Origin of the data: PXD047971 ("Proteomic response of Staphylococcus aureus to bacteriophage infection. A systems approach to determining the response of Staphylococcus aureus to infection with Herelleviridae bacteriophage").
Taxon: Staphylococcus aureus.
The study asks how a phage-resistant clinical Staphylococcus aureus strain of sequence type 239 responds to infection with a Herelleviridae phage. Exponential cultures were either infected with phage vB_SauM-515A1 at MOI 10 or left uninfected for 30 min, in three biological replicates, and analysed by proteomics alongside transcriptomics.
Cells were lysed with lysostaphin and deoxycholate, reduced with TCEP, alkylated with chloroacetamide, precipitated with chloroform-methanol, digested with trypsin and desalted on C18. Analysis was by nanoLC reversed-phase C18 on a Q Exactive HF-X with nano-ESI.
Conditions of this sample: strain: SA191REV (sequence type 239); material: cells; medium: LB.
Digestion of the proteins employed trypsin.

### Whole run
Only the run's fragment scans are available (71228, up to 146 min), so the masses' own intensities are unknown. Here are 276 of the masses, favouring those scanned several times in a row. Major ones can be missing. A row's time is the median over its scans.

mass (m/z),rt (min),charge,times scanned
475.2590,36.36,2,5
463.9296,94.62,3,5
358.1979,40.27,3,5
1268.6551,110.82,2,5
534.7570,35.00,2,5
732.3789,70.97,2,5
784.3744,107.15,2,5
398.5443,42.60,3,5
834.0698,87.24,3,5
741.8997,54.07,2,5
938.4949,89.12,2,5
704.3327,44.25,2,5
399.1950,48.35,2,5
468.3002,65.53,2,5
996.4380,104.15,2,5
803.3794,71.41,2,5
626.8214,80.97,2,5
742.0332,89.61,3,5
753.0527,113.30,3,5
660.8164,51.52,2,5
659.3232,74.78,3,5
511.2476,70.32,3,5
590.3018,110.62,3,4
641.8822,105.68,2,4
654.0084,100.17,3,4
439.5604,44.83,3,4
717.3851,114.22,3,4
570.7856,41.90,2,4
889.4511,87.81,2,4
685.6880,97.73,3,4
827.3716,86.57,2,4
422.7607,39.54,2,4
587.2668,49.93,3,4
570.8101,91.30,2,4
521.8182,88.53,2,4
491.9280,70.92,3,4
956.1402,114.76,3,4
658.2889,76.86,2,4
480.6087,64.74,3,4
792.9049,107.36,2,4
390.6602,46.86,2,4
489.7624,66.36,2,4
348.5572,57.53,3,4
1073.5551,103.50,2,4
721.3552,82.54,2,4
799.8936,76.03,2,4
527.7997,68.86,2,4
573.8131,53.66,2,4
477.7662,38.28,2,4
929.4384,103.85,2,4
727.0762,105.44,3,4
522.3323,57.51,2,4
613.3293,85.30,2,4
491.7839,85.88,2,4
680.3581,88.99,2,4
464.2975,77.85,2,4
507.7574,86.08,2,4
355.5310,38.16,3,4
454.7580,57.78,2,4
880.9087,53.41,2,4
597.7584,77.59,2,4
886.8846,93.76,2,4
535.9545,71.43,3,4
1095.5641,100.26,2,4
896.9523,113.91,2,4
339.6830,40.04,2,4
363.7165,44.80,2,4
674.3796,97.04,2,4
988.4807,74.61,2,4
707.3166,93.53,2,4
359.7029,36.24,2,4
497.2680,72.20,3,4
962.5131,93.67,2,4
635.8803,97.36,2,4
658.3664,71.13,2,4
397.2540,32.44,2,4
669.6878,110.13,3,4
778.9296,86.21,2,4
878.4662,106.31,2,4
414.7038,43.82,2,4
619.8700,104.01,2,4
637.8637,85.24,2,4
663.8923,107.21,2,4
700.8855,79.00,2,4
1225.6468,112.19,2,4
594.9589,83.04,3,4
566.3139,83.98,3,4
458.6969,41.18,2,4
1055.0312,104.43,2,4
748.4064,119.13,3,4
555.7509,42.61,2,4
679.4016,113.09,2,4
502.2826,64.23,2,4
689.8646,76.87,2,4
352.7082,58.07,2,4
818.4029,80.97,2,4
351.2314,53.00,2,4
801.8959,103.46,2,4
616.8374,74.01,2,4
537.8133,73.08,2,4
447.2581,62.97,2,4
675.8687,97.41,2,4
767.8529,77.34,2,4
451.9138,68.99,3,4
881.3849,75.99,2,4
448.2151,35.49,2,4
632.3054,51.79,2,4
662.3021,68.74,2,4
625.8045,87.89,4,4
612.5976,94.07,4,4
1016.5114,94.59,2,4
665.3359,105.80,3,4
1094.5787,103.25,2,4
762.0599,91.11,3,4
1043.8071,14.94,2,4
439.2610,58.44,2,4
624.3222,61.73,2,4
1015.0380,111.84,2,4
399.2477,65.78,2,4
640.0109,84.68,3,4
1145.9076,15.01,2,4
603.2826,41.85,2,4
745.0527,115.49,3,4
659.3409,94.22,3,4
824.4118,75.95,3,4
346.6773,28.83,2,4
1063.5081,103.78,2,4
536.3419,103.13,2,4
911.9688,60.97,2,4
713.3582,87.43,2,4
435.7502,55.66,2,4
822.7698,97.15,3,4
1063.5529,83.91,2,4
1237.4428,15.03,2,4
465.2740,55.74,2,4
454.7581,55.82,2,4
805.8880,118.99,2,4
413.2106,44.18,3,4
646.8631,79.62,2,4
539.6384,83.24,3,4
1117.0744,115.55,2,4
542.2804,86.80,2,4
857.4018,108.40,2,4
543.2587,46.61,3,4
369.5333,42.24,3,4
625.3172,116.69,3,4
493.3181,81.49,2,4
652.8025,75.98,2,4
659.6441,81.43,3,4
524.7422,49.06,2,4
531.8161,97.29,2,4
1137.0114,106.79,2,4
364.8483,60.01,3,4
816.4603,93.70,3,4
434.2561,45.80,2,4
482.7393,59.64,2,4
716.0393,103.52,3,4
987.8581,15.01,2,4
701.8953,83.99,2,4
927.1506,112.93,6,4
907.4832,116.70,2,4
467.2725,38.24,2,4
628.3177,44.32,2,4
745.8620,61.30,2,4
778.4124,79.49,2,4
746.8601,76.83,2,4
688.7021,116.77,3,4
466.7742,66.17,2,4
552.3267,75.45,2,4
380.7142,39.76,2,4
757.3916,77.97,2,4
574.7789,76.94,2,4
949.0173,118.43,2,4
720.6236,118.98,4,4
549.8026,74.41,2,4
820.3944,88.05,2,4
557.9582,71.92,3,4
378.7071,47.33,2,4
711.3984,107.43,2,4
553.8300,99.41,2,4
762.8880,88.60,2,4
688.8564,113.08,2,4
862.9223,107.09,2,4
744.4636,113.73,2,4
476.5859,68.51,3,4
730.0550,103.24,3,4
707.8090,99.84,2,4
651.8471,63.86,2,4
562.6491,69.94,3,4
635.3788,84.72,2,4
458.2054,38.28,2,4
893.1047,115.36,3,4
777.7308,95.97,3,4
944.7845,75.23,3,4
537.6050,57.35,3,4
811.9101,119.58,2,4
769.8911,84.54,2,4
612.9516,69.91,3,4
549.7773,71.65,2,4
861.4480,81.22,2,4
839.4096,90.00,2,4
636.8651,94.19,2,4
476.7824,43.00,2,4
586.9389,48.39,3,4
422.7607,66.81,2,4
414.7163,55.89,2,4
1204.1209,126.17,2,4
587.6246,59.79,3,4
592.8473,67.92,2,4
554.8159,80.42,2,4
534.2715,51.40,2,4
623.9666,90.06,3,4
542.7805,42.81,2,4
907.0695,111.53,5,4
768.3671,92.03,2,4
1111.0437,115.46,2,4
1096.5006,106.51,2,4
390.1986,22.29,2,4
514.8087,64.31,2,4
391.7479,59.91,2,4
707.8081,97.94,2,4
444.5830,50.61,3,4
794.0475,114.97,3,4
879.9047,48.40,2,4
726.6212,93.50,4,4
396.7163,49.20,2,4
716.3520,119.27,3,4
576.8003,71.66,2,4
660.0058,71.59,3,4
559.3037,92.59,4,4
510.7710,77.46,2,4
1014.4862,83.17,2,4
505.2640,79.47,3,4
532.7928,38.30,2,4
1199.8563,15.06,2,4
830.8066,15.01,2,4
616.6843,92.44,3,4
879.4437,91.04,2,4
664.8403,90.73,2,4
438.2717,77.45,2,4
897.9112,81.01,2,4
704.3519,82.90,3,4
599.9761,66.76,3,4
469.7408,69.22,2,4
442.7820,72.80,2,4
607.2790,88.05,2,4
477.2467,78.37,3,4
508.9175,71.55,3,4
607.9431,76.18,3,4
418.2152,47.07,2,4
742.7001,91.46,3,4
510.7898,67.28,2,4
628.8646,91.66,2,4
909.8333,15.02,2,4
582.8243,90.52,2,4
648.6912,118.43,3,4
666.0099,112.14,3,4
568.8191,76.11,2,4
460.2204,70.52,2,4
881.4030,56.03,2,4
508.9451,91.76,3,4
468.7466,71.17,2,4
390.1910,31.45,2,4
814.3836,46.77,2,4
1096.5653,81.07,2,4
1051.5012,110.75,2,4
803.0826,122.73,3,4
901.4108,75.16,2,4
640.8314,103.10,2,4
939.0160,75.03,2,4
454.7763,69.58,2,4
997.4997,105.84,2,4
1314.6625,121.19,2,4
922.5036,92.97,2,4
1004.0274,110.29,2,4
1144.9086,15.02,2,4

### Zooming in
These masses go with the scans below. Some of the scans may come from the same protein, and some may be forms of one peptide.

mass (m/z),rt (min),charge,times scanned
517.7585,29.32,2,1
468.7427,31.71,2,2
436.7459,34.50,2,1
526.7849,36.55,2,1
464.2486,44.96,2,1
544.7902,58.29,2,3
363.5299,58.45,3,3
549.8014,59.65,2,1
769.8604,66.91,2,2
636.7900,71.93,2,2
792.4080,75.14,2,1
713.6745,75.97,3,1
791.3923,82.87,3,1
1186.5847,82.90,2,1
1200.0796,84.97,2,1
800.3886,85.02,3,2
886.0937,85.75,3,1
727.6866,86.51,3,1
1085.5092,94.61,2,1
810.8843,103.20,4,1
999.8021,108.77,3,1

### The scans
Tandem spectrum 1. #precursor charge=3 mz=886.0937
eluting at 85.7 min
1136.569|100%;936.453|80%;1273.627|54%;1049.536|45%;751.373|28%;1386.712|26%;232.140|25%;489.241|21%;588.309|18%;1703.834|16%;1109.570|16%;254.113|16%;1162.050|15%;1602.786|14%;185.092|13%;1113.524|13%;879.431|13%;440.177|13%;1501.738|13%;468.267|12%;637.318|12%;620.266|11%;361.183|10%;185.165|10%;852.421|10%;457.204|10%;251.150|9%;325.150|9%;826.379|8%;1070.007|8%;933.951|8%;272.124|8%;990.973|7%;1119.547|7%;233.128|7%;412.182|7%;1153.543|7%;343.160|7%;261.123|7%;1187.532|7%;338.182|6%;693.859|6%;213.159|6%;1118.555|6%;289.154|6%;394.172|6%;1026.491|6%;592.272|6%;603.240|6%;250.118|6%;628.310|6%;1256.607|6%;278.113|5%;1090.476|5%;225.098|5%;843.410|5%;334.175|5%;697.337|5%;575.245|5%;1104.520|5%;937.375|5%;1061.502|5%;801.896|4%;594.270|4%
Peptide call: GIYPSSANYTTDLHSLGQYVQEGR
Confidence: 0.99
Close rivals: none found
From: Glucose-6-phosphate isomerase (pgi, P64194)
What each peak is: y(2) +GR at 232.140; y(3) +E at 361.183; y(4) +Q at 489.241; y(5) +V at 588.309; y(6) +Y at 751.373; y(7) +Q at 879.431; y(8) +G at 936.453; y(9) +L at 1049.536; y(10) +S at 1136.569; y(11) +H at 1273.627; y(11)^2 at 637.318; y(12) +L at 1386.712; y(12)^2 at 693.859; y(13) +D at 1501.738; y(14) +T at 1602.786; y(14)^2 at 801.896; y(15) +T at 1703.834; y(15)^2 at 852.421; y(16)^2 +Y at 933.951; y(17)^2 +N at 990.973; y(18)^2 +A at 1026.491; y(19)^2 +S at 1070.007; y(20)^2 +S at 1113.524; y(21)^2 +P at 1162.050; b(3) +GIY at 334.175; y(10)-H2O at 1118.555; y(10)-NH3 at 1119.547; y(11)-NH3 at 1256.607; y(11)-H2O^2 at 628.310; y(15)-H2O^2 at 843.410; y(19)-NH3^2 at 1061.502; y(20)-H2O^2 at 1104.520; y(21)-NH3^2 at 1153.543; int(PS) at 185.092; int(HS) at 225.098; int(YP-CO) at 233.128; int(NY-CO) at 250.118; int(LH) at 251.150; int(PSS-H2O) at 254.113; int(YP) at 261.123; int(PSS) at 272.124; int(NY) at 278.113; int(LHS) at 338.182; int(PSSA) at 343.160; int(PSSAN) at 457.204; int(PSSANY) at 620.266

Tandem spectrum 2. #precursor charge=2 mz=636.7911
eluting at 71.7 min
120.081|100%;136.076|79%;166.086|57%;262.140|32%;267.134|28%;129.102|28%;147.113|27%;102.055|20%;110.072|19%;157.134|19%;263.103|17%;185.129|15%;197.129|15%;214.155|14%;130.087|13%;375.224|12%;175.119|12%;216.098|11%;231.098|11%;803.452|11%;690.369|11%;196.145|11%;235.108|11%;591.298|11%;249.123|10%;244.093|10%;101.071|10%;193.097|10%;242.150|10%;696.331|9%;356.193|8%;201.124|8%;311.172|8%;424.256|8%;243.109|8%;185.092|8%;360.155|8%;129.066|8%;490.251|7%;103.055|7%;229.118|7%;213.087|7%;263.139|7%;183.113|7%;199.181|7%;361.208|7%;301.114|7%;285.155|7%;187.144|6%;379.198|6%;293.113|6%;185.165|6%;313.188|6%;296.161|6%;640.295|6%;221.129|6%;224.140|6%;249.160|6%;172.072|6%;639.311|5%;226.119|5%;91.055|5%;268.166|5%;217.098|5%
Peptide call: QLATNEGYETF
Confidence: 0.65
Close rivals: none found
From: Glucose-6-phosphate isomerase (pgi, P64194), if the peptide is right
What each peak is: y(1) +F at 166.086; y(2) +T at 267.134; b(2) +QL at 242.150; b(3) +A at 313.188; y(2)-H2O at 249.123; b(2)-H2O at 224.140; b(3)-NH3 at 296.161; b(6)-H2O at 639.311; b(6)-NH3 at 640.295; b(7)-H2O at 696.331; a(1) at 101.071; a(2) at 214.155; int(NEG) at 301.114; E immonium at 102.055; F immonium at 120.081; Y immonium at 136.076

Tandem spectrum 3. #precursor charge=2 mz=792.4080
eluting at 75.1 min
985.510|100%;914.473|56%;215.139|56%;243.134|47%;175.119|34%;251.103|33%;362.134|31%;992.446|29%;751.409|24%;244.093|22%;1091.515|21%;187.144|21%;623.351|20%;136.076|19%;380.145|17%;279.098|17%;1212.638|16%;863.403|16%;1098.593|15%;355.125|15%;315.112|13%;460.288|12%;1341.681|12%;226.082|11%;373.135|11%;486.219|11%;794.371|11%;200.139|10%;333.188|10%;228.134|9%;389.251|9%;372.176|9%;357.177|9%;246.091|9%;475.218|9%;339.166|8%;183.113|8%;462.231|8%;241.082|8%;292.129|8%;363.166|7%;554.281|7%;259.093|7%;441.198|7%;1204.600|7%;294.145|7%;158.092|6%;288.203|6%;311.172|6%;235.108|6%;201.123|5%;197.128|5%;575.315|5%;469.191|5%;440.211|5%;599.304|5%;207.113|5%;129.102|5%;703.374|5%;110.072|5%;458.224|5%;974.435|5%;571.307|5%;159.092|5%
Peptide call: LEENIAYQYATIR
Confidence: 0.99
Close rivals: none found
From: a variant or close relative of Glucose-6-phosphate isomerase (pgi, P64194)
What each peak is: y(1) +R at 175.119; y(2) +I at 288.203; y(3) +T at 389.251; y(4) +A at 460.288; y(5) +Y at 623.351; y(6) +Q at 751.409; y(7) +Y at 914.473; y(8) +A at 985.510; y(9) +I at 1098.593; y(10) +N at 1212.638; y(11) +E at 1341.681; b(2) +LE at 243.134; b(3) +E at 372.176; b(4) +N at 486.219; b(5) +I at 599.304; y(1)-NH3 at 158.092; b(4)-NH3 at 469.191; a(2) at 215.139; a(4) at 458.224; a(5) at 571.307; int(NI-CO) at 200.139; int(AY-CO) at 207.113; int(EN-H2O) at 226.082; int(NI) at 228.134; int(AY) at 235.108; int(EE-H2O) at 241.082; int(EN) at 244.093; int(EE) at 259.093; int(YQ) at 292.129; int(ENI-H2O) at 339.166; int(EEN-H2O) at 355.125; int(ENI) at 357.177; int(AYQ) at 363.166; int(EEN) at 373.135; Y immonium at 136.076
Likely co-fragmented peptide: DYTLVEC[Carbamidomethyl]QLETGR, 2+, precursor 792.37. Ions: b(2) at 279.098; y(3) at 333.188; b(3) at 380.145; y(4) at 462.231; y(5) at 575.315; y(6) at 703.374; y(7) at 863.403; y(8) at 992.446; y(9) at 1091.515; y(10) at 1204.600

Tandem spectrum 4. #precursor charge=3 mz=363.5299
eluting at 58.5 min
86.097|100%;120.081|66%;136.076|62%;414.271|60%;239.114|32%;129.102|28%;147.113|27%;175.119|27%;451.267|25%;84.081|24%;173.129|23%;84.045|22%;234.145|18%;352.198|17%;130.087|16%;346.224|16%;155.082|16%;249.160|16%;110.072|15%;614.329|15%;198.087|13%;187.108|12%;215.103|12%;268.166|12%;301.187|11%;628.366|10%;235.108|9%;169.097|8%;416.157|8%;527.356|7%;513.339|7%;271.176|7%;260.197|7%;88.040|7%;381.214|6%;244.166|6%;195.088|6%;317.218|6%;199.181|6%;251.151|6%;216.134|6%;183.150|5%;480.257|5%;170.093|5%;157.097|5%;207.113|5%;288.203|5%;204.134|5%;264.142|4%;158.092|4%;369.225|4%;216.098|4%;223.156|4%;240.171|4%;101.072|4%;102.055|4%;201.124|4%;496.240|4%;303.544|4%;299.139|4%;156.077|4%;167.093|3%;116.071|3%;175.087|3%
Peptide call: THIQLDFSK
Confidence: 0.99
Close rivals: none found
From: Glucose-6-phosphate isomerase (pgi, P64194)
What each peak is: y(1) +K at 147.113; y(2) +S at 234.145; y(3) +F at 381.214; y(4) +D at 496.240; b(2) +TH at 239.114; b(3) +I at 352.198; b(4) +Q at 480.257; y(1)-H2O at 129.102; y(1)-NH3 at 130.087; y(2)-H2O at 216.134; Q-NH3 immonium at 84.045; K-NH3 immonium at 84.081; L/I immonium at 86.097; D immonium at 88.040; Q immonium at 101.072; H immonium at 110.072; F immonium at 120.081

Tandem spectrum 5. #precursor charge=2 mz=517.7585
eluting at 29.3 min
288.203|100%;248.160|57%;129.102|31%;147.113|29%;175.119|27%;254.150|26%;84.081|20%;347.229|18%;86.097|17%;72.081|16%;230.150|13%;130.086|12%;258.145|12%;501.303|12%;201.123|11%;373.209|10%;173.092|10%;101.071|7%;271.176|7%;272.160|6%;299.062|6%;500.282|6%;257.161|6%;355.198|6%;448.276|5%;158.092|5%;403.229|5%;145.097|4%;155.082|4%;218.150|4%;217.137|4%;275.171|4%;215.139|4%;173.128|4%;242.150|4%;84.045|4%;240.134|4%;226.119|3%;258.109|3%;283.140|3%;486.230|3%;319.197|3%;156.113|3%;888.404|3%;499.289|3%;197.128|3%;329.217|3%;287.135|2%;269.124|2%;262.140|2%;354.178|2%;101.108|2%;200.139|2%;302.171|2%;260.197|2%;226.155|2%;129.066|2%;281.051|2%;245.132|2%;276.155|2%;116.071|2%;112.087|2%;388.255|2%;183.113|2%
Peptide call: AREELSSDK
Confidence: 0.45
Close rivals: none found
From: Glucose-6-phosphate isomerase (pgi, P64194), if the peptide is right
What each peak is: y(1) +K at 147.113; y(2) +D at 262.140; b(4) at 486.230; b(8) at 888.404; y(1)-H2O at 129.102; y(1)-NH3 at 130.086; E-H2O immonium at 84.045; K-NH3 immonium at 84.081; L/I immonium at 86.097; K immonium at 101.108; R-NH3 immonium at 112.087

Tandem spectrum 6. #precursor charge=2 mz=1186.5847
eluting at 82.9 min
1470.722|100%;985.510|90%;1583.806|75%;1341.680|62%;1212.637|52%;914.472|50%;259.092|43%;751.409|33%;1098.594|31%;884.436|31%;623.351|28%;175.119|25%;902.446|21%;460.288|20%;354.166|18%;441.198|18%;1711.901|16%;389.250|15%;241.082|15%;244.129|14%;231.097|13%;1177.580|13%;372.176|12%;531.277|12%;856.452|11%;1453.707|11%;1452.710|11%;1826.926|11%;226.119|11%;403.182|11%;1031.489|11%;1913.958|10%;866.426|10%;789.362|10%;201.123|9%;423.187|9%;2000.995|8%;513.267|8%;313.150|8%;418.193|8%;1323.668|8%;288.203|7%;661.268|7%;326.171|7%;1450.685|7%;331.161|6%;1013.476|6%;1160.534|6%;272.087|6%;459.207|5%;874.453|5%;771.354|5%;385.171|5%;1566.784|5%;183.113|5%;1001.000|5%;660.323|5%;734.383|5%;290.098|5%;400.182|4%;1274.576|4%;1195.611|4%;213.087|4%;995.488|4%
Relative to scan 3, the neutral mass is about 788.35 Da heavier. The peaks in common include scan 3's y(4), y(5), y(6), y(7), y(8), y(9), y(10) and y(11). Shifted by that mass: scan 3's b(2) to 1031.489 (b(9) here), b(3) to 1160.534 (b(10) here), b(4) to 1274.576 (b(11) here).
Peptide call: EELSSDKLEENIAYQYATIR
Confidence: 0.99
Close rivals: none found
From: a variant or close relative of Glucose-6-phosphate isomerase (pgi, P64194)
What each peak is: y(1) +R at 175.119; y(2) +I at 288.203; y(3) +T at 389.250; y(4) +A at 460.288; y(5) +Y at 623.351; y(6) +Q at 751.409; y(7) +Y at 914.472; y(8) +A at 985.510; y(9) +I at 1098.594; y(10) +N at 1212.637; y(11) +E at 1341.680; y(12) +E at 1470.722; y(13) +L at 1583.806; y(14) +K at 1711.901; y(14)^2 at 856.452; y(15) +D at 1826.926; y(16) +S at 1913.958; y(17) +S at 2000.995; y(17)^2 at 1001.000; b(2) +EE at 259.092; b(3) +L at 372.176; b(4) +S at 459.207; b(6) +SD at 661.268; b(7) +K at 789.362; b(8) +L at 902.446; b(9) +E at 1031.489; b(10) +E at 1160.534; b(11) +N at 1274.576; y(6)-NH3 at 734.383; y(10)-NH3 at 1195.611; y(11)-H2O at 1323.668; y(12)-H2O at 1452.710; y(12)-NH3 at 1453.707; y(13)-NH3 at 1566.784; b(2)-H2O at 241.082; b(3)-H2O at 354.166; b(4)-H2O at 441.198; b(7)-H2O at 771.354; b(8)-H2O at 884.436; b(9)-H2O at 1013.476; a(2) at 231.097; a(8) at 874.453; precursor-H2O^2 at 1177.580; int(LS-H2O) at 183.113; int(LS) at 201.123; int(DK) at 244.129; int(SSD-H2O) at 272.087; int(SSD) at 290.098; int(SDK-H2O) at 313.150; int(SDK) at 331.161; int(LSSD) at 403.182; int(SSDK) at 418.193

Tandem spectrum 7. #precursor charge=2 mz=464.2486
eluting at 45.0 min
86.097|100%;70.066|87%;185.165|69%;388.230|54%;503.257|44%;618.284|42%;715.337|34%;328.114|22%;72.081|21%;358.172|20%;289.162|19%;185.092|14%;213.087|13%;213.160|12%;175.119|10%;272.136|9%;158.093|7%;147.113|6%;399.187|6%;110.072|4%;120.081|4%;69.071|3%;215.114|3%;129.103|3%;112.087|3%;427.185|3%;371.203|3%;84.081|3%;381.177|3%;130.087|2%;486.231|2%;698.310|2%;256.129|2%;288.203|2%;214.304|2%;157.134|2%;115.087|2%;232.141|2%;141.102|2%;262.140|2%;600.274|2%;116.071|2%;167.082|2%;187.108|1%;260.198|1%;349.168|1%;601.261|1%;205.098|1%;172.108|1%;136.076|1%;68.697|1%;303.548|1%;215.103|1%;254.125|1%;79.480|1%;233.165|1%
Peptide call: IVPDDVGGR
Confidence: 0.99
Close rivals: none found
From: Glucose-6-phosphate isomerase (pgi, P64194)
What each peak is: y(1) +R at 175.119; y(2) +G at 232.141; y(3) +G at 289.162; y(4) +V at 388.230; y(5) +D at 503.257; y(6) +D at 618.284; y(7) +P at 715.337; y(7)^2 at 358.172; b(2) +IV at 213.160; y(1)-NH3 at 158.093; y(2)-NH3 at 215.114; y(3)-NH3 at 272.136; y(4)-NH3 at 371.203; y(5)-NH3 at 486.231; y(6)-H2O at 600.274; y(6)-NH3 at 601.261; y(7)-NH3 at 698.310; y(7)-H2O^2 at 349.168; a(2) at 185.165; int(PD-CO) at 185.092; int(DV-CO) at 187.108; int(PD) at 213.087; int(DV) at 215.103; int(PDD) at 328.114; int(VPDD) at 427.185; P immonium at 70.066; V immonium at 72.081; L/I immonium at 86.097; R-NH3 immonium at 112.087

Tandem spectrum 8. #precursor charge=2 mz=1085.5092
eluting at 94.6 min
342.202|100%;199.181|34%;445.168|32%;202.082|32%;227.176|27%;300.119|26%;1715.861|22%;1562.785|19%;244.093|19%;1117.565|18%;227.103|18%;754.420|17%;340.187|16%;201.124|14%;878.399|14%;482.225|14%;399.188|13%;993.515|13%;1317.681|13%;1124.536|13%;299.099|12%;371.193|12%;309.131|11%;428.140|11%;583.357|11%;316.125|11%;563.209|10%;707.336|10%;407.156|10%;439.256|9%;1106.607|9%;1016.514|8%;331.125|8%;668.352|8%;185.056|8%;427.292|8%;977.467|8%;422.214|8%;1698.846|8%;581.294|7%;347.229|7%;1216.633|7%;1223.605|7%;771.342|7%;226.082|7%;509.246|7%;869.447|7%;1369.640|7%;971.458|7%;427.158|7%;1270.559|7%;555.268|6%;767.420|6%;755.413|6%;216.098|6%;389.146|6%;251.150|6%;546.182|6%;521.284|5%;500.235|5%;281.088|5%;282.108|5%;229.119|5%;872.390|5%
Peptide call: NSNEYPEIVFVGNHLSSTY
Confidence: 0.99
Close rivals: none found
From: Glucose-6-phosphate isomerase (pgi, P64194)
What each peak is: y(6) at 707.336; y(8) +GN at 878.399; y(9) +V at 977.467; y(10) +F at 1124.536; y(11) +V at 1223.605; y(14) +PEI at 1562.785; b(2) +NS at 202.082; b(3) +N at 316.125; b(4) +E at 445.168; b(2)-NH3 at 185.056; b(3)-NH3 at 299.099; b(4)-H2O at 427.158; b(4)-NH3 at 428.140; int(GNH) at 309.131; int(SNE) at 331.125; int(PEI) at 340.187; int(EIV) at 342.202; int(NEY-H2O) at 389.146; int(NEY) at 407.156; int(GNHL) at 422.214; int(PEIV) at 439.256

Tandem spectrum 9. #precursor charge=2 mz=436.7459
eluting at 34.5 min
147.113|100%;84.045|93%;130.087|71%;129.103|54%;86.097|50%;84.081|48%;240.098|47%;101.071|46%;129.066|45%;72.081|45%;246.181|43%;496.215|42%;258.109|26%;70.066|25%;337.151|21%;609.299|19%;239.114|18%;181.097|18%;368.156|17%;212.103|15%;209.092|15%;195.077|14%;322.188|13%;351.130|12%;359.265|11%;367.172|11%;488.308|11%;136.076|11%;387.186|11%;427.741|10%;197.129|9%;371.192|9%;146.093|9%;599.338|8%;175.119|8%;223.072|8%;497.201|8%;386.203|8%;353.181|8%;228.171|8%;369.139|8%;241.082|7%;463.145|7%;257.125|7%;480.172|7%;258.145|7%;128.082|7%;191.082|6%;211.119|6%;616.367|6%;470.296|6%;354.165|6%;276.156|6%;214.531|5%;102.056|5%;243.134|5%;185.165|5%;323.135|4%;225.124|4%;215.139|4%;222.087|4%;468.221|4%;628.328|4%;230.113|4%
Peptide call: QQQEIVK
Confidence: 0.99
Close rivals: none found
From: Glucose-6-phosphate isomerase (pgi, P64194)
What each peak is: y(1) +K at 147.113; y(2) +V at 246.181; y(3) +I at 359.265; y(4) +E at 488.308; y(5) +Q at 616.367; b(2) +QQ at 257.125; y(1)-H2O at 129.103; y(1)-NH3 at 130.087; y(2)-H2O at 228.171; y(4)-H2O at 470.296; y(5)-NH3 at 599.338; b(2)-H2O at 239.114; b(2)-NH3 at 240.098; b(3)-H2O at 367.172; b(3)-NH3 at 368.156; b(4)-H2O at 496.215; b(4)-NH3 at 497.201; b(5)-H2O at 609.299; a(1) at 101.071; precursor-H2O^2 at 427.741; int(EI-CO) at 215.139; int(EI-H2O) at 225.124; int(QE-CO) at 230.113; int(EI) at 243.134; int(QE) at 258.109; int(QEI-H2O) at 353.181; int(QEI) at 371.192; V immonium at 72.081; E-H2O immonium at 84.045; K-NH3 immonium at 84.081; L/I immonium at 86.097; E immonium at 102.056

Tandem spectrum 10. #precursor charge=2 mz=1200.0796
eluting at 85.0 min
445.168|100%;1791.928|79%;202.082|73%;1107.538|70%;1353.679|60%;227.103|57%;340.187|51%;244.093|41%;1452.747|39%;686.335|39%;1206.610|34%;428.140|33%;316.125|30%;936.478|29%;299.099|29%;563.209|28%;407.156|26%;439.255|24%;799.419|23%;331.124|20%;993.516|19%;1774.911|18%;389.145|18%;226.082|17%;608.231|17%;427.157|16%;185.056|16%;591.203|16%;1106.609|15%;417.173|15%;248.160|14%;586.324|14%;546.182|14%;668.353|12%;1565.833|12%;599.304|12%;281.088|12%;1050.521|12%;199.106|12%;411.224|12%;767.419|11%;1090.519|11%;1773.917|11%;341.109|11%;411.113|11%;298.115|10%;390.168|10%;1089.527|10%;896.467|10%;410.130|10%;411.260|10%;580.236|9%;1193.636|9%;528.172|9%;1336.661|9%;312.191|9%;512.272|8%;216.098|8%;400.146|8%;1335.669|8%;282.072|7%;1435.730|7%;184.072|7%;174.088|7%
Compared with scan 8, this peptide measures about 229.14 Da heavier. The peaks in common include that scan's b(2), b(3) and b(4). Moved by the same mass: scan 8's y(6) to 936.478 (y(8) here), y(8) to 1107.538 (y(10) here), y(9) to 1206.610 (y(11) here), y(10) to 1353.679 (y(12) here), y(11) to 1452.747 (y(13) here).
Peptide call: NSNEYPEIVFVGNHLSSTYTK
Confidence: 0.99
Close rivals: none found
From: Glucose-6-phosphate isomerase (pgi, P64194)
What each peak is: y(2) +TK at 248.160; y(3) +Y at 411.224; y(4) +T at 512.272; y(5) +S at 599.304; y(6) +S at 686.335; y(7) +L at 799.419; y(8) +H at 936.478; y(9) +N at 1050.521; y(10) +G at 1107.538; y(11) +V at 1206.610; y(12) +F at 1353.679; y(13) +V at 1452.747; y(14) +I at 1565.833; y(16) +PE at 1791.928; y(16)^2 at 896.467; b(2) +NS at 202.082; b(3) +N at 316.125; b(4) +E at 445.168; b(5) +Y at 608.231; y(10)-H2O at 1089.527; y(10)-NH3 at 1090.519; y(12)-H2O at 1335.669; y(12)-NH3 at 1336.661; y(13)-NH3 at 1435.730; y(16)-H2O at 1773.917; y(16)-NH3 at 1774.911; b(2)-H2O at 184.072; b(2)-NH3 at 185.056; b(3)-H2O at 298.115; b(3)-NH3 at 299.099; b(4)-H2O at 427.157; b(4)-NH3 at 428.140; b(5)-NH3 at 591.203; a(2) at 174.088; a(4) at 417.173; a(5) at 580.236; int(PE-CO) at 199.106; int(NE-CO) at 216.098; int(NE-H2O) at 226.082; int(PE) at 227.103; int(NE) at 244.093; int(SNE) at 331.124; int(PEI) at 340.187; int(NEY-H2O) at 389.145; int(EYP) at 390.168; int(NEY) at 407.156; int(PEIV) at 439.255; int(PEIVF) at 586.324

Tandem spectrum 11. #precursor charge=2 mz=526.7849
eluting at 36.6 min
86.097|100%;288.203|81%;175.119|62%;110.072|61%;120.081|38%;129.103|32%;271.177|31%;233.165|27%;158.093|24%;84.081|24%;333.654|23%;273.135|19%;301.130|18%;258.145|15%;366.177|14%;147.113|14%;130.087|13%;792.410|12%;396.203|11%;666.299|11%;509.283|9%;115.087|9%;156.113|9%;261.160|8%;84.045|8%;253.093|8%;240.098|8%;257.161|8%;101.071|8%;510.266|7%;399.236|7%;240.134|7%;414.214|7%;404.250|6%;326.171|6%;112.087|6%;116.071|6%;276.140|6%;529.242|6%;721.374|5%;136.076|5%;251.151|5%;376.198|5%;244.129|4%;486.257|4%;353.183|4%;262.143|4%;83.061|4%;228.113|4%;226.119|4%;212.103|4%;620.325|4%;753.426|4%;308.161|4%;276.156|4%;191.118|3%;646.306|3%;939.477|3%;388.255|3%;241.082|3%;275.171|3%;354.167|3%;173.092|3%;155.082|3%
Peptide call: IFATTDKEK
Confidence: 0.99
Close rivals: none found
From: Glucose-6-phosphate isomerase (pgi, P64194)
What each peak is: y(1) +K at 147.113; y(2) +E at 276.156; y(3) +K at 404.250; y(5) +TD at 620.325; y(6) +T at 721.374; y(7) +A at 792.410; y(8) +F at 939.477; b(2) +IF at 261.160; y(1)-H2O at 129.103; y(1)-NH3 at 130.087; y(2)-H2O at 258.145; a(2) at 233.165; E-H2O immonium at 84.045; K-NH3 immonium at 84.081; L/I immonium at 86.097; F immonium at 120.081

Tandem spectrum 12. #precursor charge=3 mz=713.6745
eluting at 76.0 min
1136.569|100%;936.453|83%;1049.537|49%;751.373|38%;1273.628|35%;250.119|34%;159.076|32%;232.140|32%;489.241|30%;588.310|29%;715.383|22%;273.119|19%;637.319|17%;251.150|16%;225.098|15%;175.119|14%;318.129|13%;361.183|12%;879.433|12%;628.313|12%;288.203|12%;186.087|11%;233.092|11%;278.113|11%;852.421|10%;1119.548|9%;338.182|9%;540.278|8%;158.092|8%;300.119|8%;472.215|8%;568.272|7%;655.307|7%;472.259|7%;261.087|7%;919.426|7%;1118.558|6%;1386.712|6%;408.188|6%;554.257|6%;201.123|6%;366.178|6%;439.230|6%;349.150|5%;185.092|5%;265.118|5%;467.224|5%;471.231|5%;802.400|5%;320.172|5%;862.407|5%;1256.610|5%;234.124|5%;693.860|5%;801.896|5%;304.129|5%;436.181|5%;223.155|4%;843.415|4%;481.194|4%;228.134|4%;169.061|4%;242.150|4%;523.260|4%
Relative to scan 1, the neutral mass is about 517.26 Da lighter. Shared peaks include that scan's y(9), y(10), y(11), y(11)^2, y(12), y(12)^2, y(14)^2 and y(15)^2.
Peptide call: SANYTTDLHSLGQYVQEGR
Confidence: 0.99
Close rivals: none found
From: Glucose-6-phosphate isomerase (pgi, P64194)
What each peak is: y(1) +R at 175.119; y(2) +G at 232.140; y(3) +E at 361.183; y(4) +Q at 489.241; y(5) +V at 588.310; y(6) +Y at 751.373; y(7) +Q at 879.433; y(8) +G at 936.453; y(9) +L at 1049.537; y(10) +S at 1136.569; y(11) +H at 1273.628; y(11)^2 at 637.319; y(12) +L at 1386.712; y(12)^2 at 693.860; y(14)^2 +TD at 801.896; y(15)^2 +T at 852.421; b(2) +SA at 159.076; b(3) +N at 273.119; b(4) +Y at 436.181; y(1)-NH3 at 158.092; y(4)-H2O at 471.231; y(4)-NH3 at 472.215; y(7)-NH3 at 862.407; y(8)-NH3 at 919.426; y(10)-H2O at 1118.558; y(10)-NH3 at 1119.548; y(11)-NH3 at 1256.610; y(11)-H2O^2 at 628.313; y(15)-H2O^2 at 843.415; a(4) at 408.188; int(AN) at 186.087; int(SL) at 201.123; int(LH-CO) at 223.155; int(HS) at 225.098; int(VQ) at 228.134; int(NY-CO) at 250.119; int(LH) at 251.150; int(YT) at 265.118; int(NY) at 278.113; int(TTD-H2O) at 300.119; int(TTD) at 318.129; int(LHS-H2O) at 320.172; int(LHS) at 338.182; int(ANY) at 349.150; int(DLH) at 366.178; int(TDLH) at 467.224; int(YTTD) at 481.194; y(14)^2+i at 802.400

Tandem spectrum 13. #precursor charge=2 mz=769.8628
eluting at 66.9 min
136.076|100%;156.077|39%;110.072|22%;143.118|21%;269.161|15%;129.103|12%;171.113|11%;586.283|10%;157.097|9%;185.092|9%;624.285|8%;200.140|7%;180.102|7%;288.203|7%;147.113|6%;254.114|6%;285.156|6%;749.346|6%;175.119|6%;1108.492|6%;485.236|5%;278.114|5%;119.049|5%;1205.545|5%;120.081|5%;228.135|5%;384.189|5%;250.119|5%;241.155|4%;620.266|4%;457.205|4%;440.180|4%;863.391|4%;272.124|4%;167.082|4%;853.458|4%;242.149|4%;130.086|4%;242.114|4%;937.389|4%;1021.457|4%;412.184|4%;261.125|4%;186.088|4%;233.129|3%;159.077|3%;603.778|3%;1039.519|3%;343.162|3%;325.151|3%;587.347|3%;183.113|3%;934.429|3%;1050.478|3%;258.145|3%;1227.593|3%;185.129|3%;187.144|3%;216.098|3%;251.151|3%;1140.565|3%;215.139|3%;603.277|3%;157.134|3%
Compared with scan 1, the neutral mass is about 1117.55 Da lighter. Moved by the same mass: that scan's y(11) to 156.077 (y(1) here), y(12) to 269.161 (y(2) here), y(13) to 384.189 (y(3) here), y(14) to 485.236 (y(4) here), y(15) to 586.283 (y(5) here).
Peptide call: GIYPSSANYTTDLH
Confidence: 0.99
Close rivals: none found
From: Glucose-6-phosphate isomerase (pgi, P64194)
What each peak is: y(1) +H at 156.077; y(2) +L at 269.161; y(3) +D at 384.189; y(4) +T at 485.236; y(5) +T at 586.283; y(6) +Y at 749.346; y(7) +N at 863.391; y(8) +A at 934.429; y(9) +S at 1021.457; y(10) +S at 1108.492; y(11) +P at 1205.545; y(11)^2 at 603.277; b(2) +GI at 171.113; y(2)-H2O at 251.151; a(2) at 143.118; int(PS-CO) at 157.097; int(SA) at 159.077; int(PS-H2O) at 167.082; int(PS) at 185.092; int(AN) at 186.088; int(YP-CO) at 233.129; int(NY-CO) at 250.119; int(PSS-H2O) at 254.114; int(YP) at 261.125; int(PSS) at 272.124; int(NY) at 278.114; int(PSSA) at 343.162; int(PSSAN) at 457.205; int(PSSANY) at 620.266; H immonium at 110.072; Y immonium at 136.076; y(11)^2+i at 603.778

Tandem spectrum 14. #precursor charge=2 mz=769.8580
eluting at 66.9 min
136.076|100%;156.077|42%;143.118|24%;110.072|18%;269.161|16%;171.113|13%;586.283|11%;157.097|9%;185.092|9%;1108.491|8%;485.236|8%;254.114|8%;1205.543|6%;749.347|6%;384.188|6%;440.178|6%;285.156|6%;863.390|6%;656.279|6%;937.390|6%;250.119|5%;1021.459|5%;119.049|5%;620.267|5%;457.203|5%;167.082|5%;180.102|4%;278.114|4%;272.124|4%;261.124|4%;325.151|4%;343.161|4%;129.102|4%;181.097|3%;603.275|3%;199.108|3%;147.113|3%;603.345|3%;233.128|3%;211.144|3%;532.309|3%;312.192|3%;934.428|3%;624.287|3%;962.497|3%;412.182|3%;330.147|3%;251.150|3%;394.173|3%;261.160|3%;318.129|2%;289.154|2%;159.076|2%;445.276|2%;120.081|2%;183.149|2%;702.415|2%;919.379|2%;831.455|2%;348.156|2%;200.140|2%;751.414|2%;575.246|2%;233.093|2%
The same precursor as scan 13 and at about the same time. Shared peaks include scan 13's y(5), y(6), y(7), y(8), y(9), y(10), y(11) and y(11)^2.
Peptide call: GIYPSSANYTTDLH
Confidence: 0.99
Close rivals: none found
From: Glucose-6-phosphate isomerase (pgi, P64194)
What each peak is: y(1) +H at 156.077; y(2) +L at 269.161; y(3) +D at 384.188; y(4) +T at 485.236; y(5) +T at 586.283; y(6) +Y at 749.347; y(7) +N at 863.390; y(8) +A at 934.428; y(9) +S at 1021.459; y(10) +S at 1108.491; y(11) +P at 1205.543; y(11)^2 at 603.275; b(2) +GI at 171.113; y(2)-H2O at 251.150; a(2) at 143.118; int(PS-CO) at 157.097; int(SA) at 159.076; int(PS-H2O) at 167.082; int(PS) at 185.092; int(YP-CO) at 233.128; int(NY-CO) at 250.119; int(PSS-H2O) at 254.114; int(YP) at 261.124; int(PSS) at 272.124; int(NY) at 278.114; int(TTD) at 318.129; int(YPS-H2O) at 330.147; int(PSSA) at 343.161; int(YPS) at 348.156; int(PSSAN) at 457.203; int(PSSANY) at 620.267; H immonium at 110.072; Y immonium at 136.076

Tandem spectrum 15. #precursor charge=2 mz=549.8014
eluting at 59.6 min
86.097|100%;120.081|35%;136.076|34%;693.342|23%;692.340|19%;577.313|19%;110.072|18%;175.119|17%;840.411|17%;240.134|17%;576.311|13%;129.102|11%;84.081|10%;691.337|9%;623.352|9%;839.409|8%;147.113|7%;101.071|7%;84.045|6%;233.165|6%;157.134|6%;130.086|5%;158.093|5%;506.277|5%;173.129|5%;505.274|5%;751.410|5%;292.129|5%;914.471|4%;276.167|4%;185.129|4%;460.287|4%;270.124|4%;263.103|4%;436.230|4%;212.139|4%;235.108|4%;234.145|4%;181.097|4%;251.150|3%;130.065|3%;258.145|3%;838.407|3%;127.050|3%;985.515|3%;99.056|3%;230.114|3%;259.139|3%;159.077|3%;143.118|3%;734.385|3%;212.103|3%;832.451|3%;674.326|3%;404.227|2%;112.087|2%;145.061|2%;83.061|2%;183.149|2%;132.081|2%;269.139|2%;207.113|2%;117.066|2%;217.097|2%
Compared with scan 3, this peptide measures about 485.21 Da lighter. Recurring here: that scan's y(1), y(4), y(5), y(6), y(7) and y(8).
Peptide call: IAYQYATIR
Confidence: 0.95
Close rivals: none found
From: Glucose-6-phosphate isomerase (pgi, P64194)
What each peak is: y(1) +R at 175.119; y(4) +ATI at 460.287; y(5) +Y at 623.352; y(6) +Q at 751.410; y(7) +Y at 914.471; y(8) +A at 985.515; b(2) +IA at 185.129; y(1)-NH3 at 158.093; y(6)-NH3 at 734.385; b(6)-H2O at 692.340; a(2) at 157.134; Q-NH3 immonium at 84.045; L/I immonium at 86.097; Q immonium at 101.071; R-NH3 immonium at 112.087; Y immonium at 136.076

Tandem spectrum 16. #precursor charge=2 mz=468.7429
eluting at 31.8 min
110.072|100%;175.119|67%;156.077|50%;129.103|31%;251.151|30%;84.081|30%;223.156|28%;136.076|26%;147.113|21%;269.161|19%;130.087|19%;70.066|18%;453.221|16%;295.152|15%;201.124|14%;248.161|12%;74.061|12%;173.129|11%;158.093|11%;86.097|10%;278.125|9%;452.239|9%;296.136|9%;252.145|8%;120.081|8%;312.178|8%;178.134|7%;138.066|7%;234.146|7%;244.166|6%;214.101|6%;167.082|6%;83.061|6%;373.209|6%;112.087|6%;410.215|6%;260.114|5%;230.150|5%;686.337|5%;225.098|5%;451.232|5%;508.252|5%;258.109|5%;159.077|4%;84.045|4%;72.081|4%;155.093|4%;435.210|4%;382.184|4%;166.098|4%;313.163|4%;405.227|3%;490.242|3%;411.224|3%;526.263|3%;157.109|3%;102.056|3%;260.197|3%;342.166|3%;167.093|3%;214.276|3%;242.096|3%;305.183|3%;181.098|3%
Relative to scan 10, the neutral mass is about 1462.67 Da lighter. Recurring here: scan 10's y(2), y(3) and y(6).
Peptide call: HLSSTYTK
Confidence: 0.95
Close rivals: none found
From: Glucose-6-phosphate isomerase (pgi, P64194)
What each peak is: y(1) +K at 147.113; y(2) +T at 248.161; y(3) +Y at 411.224; y(6) +SST at 686.337; b(2) +HL at 251.151; b(5) +SST at 526.263; y(1)-H2O at 129.103; y(1)-NH3 at 130.087; y(2)-H2O at 230.150; b(5)-H2O at 508.252; a(2) at 223.156; T immonium at 74.061; K-NH3 immonium at 84.081; L/I immonium at 86.097; H immonium at 110.072; Y immonium at 136.076

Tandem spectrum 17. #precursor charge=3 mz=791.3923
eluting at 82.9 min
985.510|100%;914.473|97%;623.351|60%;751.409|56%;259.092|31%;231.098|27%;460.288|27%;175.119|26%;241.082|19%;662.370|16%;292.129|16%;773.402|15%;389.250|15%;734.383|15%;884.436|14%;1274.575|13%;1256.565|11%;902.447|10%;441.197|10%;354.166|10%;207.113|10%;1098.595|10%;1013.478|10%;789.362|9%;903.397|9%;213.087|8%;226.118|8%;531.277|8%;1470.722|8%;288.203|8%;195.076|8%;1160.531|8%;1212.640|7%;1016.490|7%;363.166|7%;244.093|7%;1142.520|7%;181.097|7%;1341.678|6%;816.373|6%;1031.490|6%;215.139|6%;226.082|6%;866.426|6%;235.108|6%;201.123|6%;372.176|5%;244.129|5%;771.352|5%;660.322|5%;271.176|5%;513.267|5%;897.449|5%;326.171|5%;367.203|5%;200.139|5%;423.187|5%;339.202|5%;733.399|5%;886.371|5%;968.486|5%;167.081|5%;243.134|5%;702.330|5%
The same neutral mass as scan 6, in a different charge state and at about the same time. Recurring here: that scan's y(5), y(6), y(7), y(8), y(9), y(10), y(11) and y(12).
Peptide call: EELSSDKLEENIAYQYATIR
Confidence: 0.99
Close rivals: none found
From: a variant or close relative of Glucose-6-phosphate isomerase (pgi, P64194)
What each peak is: y(1) +R at 175.119; y(2) +I at 288.203; y(3) +T at 389.250; y(4) +A at 460.288; y(5) +Y at 623.351; y(6) +Q at 751.409; y(7) +Y at 914.473; y(8) +A at 985.510; y(9) +I at 1098.595; y(10) +N at 1212.640; y(11) +E at 1341.678; y(12) +E at 1470.722; b(2) +EE at 259.092; b(3) +L at 372.176; b(7) at 789.362; b(8) +L at 902.447; b(9) +E at 1031.490; b(10) +E at 1160.531; b(11) +N at 1274.575; y(2)-NH3 at 271.176; y(6)-H2O at 733.399; y(6)-NH3 at 734.383; y(6)-H2O^2 at 367.203; y(7)-NH3 at 897.449; y(8)-NH3 at 968.486; b(2)-H2O at 241.082; b(3)-H2O at 354.166; b(4)-H2O at 441.197; b(7)-H2O at 771.352; b(8)-H2O at 884.436; b(9)-H2O at 1013.478; b(10)-H2O at 1142.520; b(11)-H2O at 1256.565; a(2) at 231.098; int(LS) at 201.123; int(AY-CO) at 207.113; int(TI) at 215.139; int(EN-H2O) at 226.082; int(AY) at 235.108; int(EL) at 243.134; int(EN) at 244.093; int(DK) at 244.129; int(YQ) at 292.129; int(AYQ) at 363.166

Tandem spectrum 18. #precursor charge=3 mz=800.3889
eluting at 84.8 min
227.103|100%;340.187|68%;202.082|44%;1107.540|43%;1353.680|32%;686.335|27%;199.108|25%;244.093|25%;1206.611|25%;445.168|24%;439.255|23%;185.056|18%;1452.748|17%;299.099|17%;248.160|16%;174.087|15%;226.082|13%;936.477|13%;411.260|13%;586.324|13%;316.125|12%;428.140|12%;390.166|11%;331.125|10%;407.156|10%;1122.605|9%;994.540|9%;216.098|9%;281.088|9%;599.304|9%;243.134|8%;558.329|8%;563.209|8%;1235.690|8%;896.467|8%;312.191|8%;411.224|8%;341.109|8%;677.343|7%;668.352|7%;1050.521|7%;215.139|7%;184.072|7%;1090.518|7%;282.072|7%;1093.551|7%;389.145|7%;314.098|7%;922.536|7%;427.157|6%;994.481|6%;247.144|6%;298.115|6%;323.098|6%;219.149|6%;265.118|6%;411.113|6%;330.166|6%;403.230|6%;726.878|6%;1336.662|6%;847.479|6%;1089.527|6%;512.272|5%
The same neutral mass as scan 10, at another charge and at about the same time. Shared peaks include scan 10's y(6), y(8), y(9), y(10), y(11), y(12), y(13) and y(16)^2.
Peptide call: NSNEYPEIVFVGNHLSSTYTK
Confidence: 0.99
Close rivals: none found
From: Glucose-6-phosphate isomerase (pgi, P64194)
What each peak is: y(2) +TK at 248.160; y(3) +Y at 411.224; y(4) +T at 512.272; y(5) +S at 599.304; y(6) +S at 686.335; y(8) +HL at 936.477; y(9) +N at 1050.521; y(10) +G at 1107.540; y(11) +V at 1206.611; y(12) +F at 1353.680; y(12)^2 at 677.343; y(13) +V at 1452.748; y(13)^2 at 726.878; y(16)^2 +PEI at 896.467; b(2) +NS at 202.082; b(3) +N at 316.125; b(4) +E at 445.168; y(10)-H2O at 1089.527; y(10)-NH3 at 1090.518; y(12)-NH3 at 1336.662; b(2)-H2O at 184.072; b(2)-NH3 at 185.056; b(3)-H2O at 298.115; b(3)-NH3 at 299.099; b(4)-H2O at 427.157; b(4)-NH3 at 428.140; a(2) at 174.087; int(PE-CO) at 199.108; int(EI-CO) at 215.139; int(NE-CO) at 216.098; int(VF-CO) at 219.149; int(NE-H2O) at 226.082; int(PE) at 227.103; int(EI) at 243.134; int(NE) at 244.093; int(VF) at 247.144; int(TY) at 265.118; int(SNE) at 331.125; int(PEI) at 340.187; int(NEY-H2O) at 389.145; int(EYP) at 390.166; int(NEY) at 407.156; int(PEIV) at 439.255; int(PEIVF) at 586.324

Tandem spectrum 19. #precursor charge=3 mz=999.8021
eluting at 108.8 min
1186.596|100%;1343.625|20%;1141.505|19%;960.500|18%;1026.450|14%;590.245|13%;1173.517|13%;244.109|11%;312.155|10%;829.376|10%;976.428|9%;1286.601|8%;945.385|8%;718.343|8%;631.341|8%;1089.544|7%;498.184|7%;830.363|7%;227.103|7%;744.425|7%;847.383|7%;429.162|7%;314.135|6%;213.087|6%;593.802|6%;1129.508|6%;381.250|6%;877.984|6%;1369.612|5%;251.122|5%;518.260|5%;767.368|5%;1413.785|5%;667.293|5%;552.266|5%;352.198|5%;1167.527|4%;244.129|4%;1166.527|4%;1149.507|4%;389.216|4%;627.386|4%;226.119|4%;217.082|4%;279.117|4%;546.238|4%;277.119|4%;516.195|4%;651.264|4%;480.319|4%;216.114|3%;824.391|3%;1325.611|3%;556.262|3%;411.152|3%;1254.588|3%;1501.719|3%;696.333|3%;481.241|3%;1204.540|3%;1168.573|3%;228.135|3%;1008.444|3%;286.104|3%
Peptide call: TIHEGTGAGSDFLGWVDLPVDYDKEEF
Confidence: 0.99
Close rivals: none found
From: Glucose-6-phosphate isomerase (pgi, P64194)
What each peak is: y(4) at 552.266; y(5) +D at 667.293; y(6) +Y at 830.363; y(7) +D at 945.385; y(9) +PV at 1141.505; y(10) +L at 1254.588; y(11) +D at 1369.612; b(3) +TIH at 352.198; b(4) +E at 481.241; b(7) +GTG at 696.333; b(8) +A at 767.368; b(9) +G at 824.391; b(11) +SD at 1026.450; b(12) +F at 1173.517; b(13) +L at 1286.601; b(14) +G at 1343.625; y(2)-H2O at 277.119; y(14)-H2O^2 at 847.383; b(11)-H2O at 1008.444; b(14)-H2O at 1325.611; int(PVD) at 312.155; int(PVDYD) at 590.245; int(PVDYDK) at 718.343

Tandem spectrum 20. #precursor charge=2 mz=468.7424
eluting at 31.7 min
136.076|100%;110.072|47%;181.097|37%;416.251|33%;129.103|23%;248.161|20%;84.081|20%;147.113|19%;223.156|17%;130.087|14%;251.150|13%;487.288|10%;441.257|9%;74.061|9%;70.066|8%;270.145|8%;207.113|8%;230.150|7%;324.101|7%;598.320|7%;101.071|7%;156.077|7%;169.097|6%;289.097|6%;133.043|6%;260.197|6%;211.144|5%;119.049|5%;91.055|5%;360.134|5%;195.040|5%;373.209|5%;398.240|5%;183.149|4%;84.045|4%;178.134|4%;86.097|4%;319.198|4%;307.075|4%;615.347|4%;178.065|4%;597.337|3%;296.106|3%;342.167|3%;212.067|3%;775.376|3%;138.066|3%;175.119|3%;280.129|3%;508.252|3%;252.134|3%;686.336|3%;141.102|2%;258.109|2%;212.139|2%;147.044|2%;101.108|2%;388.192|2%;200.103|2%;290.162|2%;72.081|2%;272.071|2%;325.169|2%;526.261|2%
The same precursor as scan 16 and at about the same time. The peaks in common include that scan's b(2), b(5), y(1), y(2) and y(6).
Peptide call: HLSSTYTK
Confidence: 0.95
Close rivals: none found
From: Glucose-6-phosphate isomerase (pgi, P64194)
What each peak is: y(1) +K at 147.113; y(2) +T at 248.161; y(6) at 686.336; b(2) +HL at 251.150; b(5) +SST at 526.261; y(1)-H2O at 129.103; y(1)-NH3 at 130.087; y(2)-H2O at 230.150; b(5)-H2O at 508.252; a(2) at 223.156; T immonium at 74.061; K-NH3 immonium at 84.081; L/I immonium at 86.097; K immonium at 101.108; H immonium at 110.072; Y immonium at 136.076

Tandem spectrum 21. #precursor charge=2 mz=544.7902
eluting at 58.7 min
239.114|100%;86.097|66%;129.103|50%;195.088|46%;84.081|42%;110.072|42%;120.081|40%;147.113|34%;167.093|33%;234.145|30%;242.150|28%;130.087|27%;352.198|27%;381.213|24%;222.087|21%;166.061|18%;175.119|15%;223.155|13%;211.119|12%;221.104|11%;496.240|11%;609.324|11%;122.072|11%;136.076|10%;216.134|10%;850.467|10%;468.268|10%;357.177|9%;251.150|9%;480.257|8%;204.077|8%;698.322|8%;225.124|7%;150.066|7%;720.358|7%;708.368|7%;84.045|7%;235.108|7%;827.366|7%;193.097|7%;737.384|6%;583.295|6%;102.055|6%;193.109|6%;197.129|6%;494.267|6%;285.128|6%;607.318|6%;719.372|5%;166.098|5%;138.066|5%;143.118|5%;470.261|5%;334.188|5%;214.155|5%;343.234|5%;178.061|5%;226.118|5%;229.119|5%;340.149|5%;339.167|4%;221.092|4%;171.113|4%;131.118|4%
Same neutral mass as scan 4, at another charge and at about the same time. Shared peaks include that scan's b(2), b(3), b(4), y(1), y(2), y(3) and y(4).
Peptide call: THIQLDFSK
Confidence: 0.99
Close rivals: none found
From: Glucose-6-phosphate isomerase (pgi, P64194)
What each peak is: y(1) +K at 147.113; y(2) +S at 234.145; y(3) +F at 381.213; y(4) +D at 496.240; y(5) +L at 609.324; y(6) +Q at 737.384; y(7) +I at 850.467; y(8)^2 +H at 494.267; b(2) +TH at 239.114; b(3) +I at 352.198; b(4) +Q at 480.257; b(6) +LD at 708.368; y(1)-H2O at 129.103; y(1)-NH3 at 130.087; y(2)-H2O at 216.134; y(6)-H2O at 719.372; y(6)-NH3 at 720.358; b(2)-H2O at 221.104; b(3)-H2O at 334.188; a(2) at 211.119; int(IQ-CO) at 214.155; int(HI-CO) at 223.155; int(LD) at 229.119; int(FS) at 235.108; int(IQ) at 242.150; int(HI) at 251.150; int(QLD) at 357.177; int(IQLD) at 470.261; Q-NH3 immonium at 84.045; K-NH3 immonium at 84.081; L/I immonium at 86.097; H immonium at 110.072; F immonium at 120.081

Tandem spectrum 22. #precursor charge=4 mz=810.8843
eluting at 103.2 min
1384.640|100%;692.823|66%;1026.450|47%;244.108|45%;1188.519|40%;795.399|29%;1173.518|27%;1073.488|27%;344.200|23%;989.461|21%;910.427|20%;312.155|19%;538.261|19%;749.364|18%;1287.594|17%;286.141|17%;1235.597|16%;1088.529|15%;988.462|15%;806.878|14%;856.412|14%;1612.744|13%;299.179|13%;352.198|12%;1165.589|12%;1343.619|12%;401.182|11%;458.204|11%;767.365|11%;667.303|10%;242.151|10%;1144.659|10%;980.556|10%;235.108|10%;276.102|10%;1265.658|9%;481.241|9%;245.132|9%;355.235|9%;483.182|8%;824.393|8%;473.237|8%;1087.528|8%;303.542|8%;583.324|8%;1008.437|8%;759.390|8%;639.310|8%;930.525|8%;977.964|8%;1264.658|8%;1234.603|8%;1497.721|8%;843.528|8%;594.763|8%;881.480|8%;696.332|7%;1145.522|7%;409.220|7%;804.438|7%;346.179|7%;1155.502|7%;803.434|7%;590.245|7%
Relative to scan 19, this peptide measures about 243.12 Da heavier. Shared peaks include scan 19's b(3), b(4), b(7), b(8), b(9), b(11), b(12) and b(14). Shifted by that mass: scan 19's y(4) to 795.399 (y(6) here), y(5) to 910.427 (y(7) here), y(6) to 1073.488 (y(8) here), y(7) to 1188.519 (y(9) here), y(9) to 1384.640 (y(11) here).
Peptide call: TIHEGTGAGSDFLGWVDLPVDYDKEEFSR
Confidence: 0.99
Close rivals: none found
From: Glucose-6-phosphate isomerase (pgi, P64194)
What each peak is: y(3) +FSR at 409.220; y(5) +EE at 667.303; y(6) +K at 795.399; y(7) +D at 910.427; y(8) +Y at 1073.488; y(9) +D at 1188.519; y(9)^2 at 594.763; y(10) +V at 1287.594; y(11) +P at 1384.640; y(11)^2 at 692.823; y(12) +L at 1497.721; y(12)^2 at 749.364; y(13) +D at 1612.744; y(13)^2 at 806.878; y(14)^2 +V at 856.412; y(16)^2 +GW at 977.964; b(3) +TIH at 352.198; b(4) +E at 481.241; b(5) +G at 538.261; b(6) +T at 639.310; b(7) +G at 696.332; b(8) +A at 767.365; b(9) +G at 824.393; b(11) +SD at 1026.450; b(12) +F at 1173.518; b(14) +LG at 1343.619; b(11)-H2O at 1008.437; b(12)-H2O at 1155.502; a(12) at 1145.522; int(FS) at 235.108; int(GW) at 244.108; int(PVD) at 312.155; int(WVD) at 401.182; int(GWVD) at 458.204; int(PVDYD) at 590.245

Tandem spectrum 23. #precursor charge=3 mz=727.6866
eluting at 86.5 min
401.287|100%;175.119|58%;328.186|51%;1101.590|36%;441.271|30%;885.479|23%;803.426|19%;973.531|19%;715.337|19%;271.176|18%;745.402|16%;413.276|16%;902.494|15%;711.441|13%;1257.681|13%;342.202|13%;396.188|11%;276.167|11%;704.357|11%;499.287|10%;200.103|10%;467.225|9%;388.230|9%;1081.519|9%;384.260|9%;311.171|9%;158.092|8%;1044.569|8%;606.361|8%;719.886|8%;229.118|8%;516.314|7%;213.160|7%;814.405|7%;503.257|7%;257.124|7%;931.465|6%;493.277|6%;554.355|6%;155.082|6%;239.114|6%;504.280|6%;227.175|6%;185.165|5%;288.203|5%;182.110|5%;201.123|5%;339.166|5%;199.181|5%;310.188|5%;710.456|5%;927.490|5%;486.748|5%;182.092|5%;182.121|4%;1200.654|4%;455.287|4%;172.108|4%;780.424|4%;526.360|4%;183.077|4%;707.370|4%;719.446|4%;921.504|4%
Compared with scan 7, the neutral mass is about 1253.56 Da heavier. Recurring here: scan 7's y(1), y(4), y(5) and y(7).
Peptide call: QLATNEGYETFIVPDDVGGR
Confidence: 0.85
Close rivals: QALTNEGYETFIVPDDVGGR (confidence 0.05)
From: Glucose-6-phosphate isomerase (pgi, P64194)
What each peak is (best match): y(1) +R at 175.119; y(4) +VGG at 388.230; y(5) +D at 503.257; y(7) +PD at 715.337; y(8) +V at 814.405; y(9) +I at 927.490; y(1)-NH3 at 158.092

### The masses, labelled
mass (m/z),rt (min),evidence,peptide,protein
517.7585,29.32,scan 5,AREELSSDK (only a guess),"pgi, if the peptide is right"
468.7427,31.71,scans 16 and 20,HLSSTYTK,pgi
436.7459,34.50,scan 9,QQQEIVK,pgi
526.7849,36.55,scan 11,IFATTDKEK,pgi
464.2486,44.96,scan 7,IVPDDVGGR,pgi
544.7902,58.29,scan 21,THIQLDFSK,pgi
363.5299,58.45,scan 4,THIQLDFSK,pgi
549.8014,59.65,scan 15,IAYQYATIR,pgi
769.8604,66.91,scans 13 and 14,GIYPSSANYTTDLH,pgi
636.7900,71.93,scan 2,QLATNEGYETF (uncertain),"pgi, if the peptide is right"
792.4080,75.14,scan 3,LEENIAYQYATIR,a variant or close relative of pgi
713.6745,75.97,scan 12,SANYTTDLHSLGQYVQEGR,pgi
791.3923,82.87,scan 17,EELSSDKLEENIAYQYATIR,a variant or close relative of pgi
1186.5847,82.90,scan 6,EELSSDKLEENIAYQYATIR,a variant or close relative of pgi
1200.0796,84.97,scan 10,NSNEYPEIVFVGNHLSSTYTK,pgi
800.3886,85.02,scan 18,NSNEYPEIVFVGNHLSSTYTK,pgi
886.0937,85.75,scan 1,GIYPSSANYTTDLHSLGQYVQEGR,pgi
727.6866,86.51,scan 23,QLATNEGYETFIVPDDVGGR,pgi
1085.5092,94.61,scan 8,NSNEYPEIVFVGNHLSSTY,pgi
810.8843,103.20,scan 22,TIHEGTGAGSDFLGWVDLPVDYDKEEFSR,pgi
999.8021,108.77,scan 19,TIHEGTGAGSDFLGWVDLPVDYDKEEF,pgi

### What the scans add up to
- Scans 1, 3, 4, 6, 7, 8, 9, 10, 11, 12, 13, 14, 15, 16, 17, 18, 19, 20, 21, 22 and 23: 16 peptides of Glucose-6-phosphate isomerase (pgi, P64194) or of its close relatives. Scans 2 and 5 may belong here too.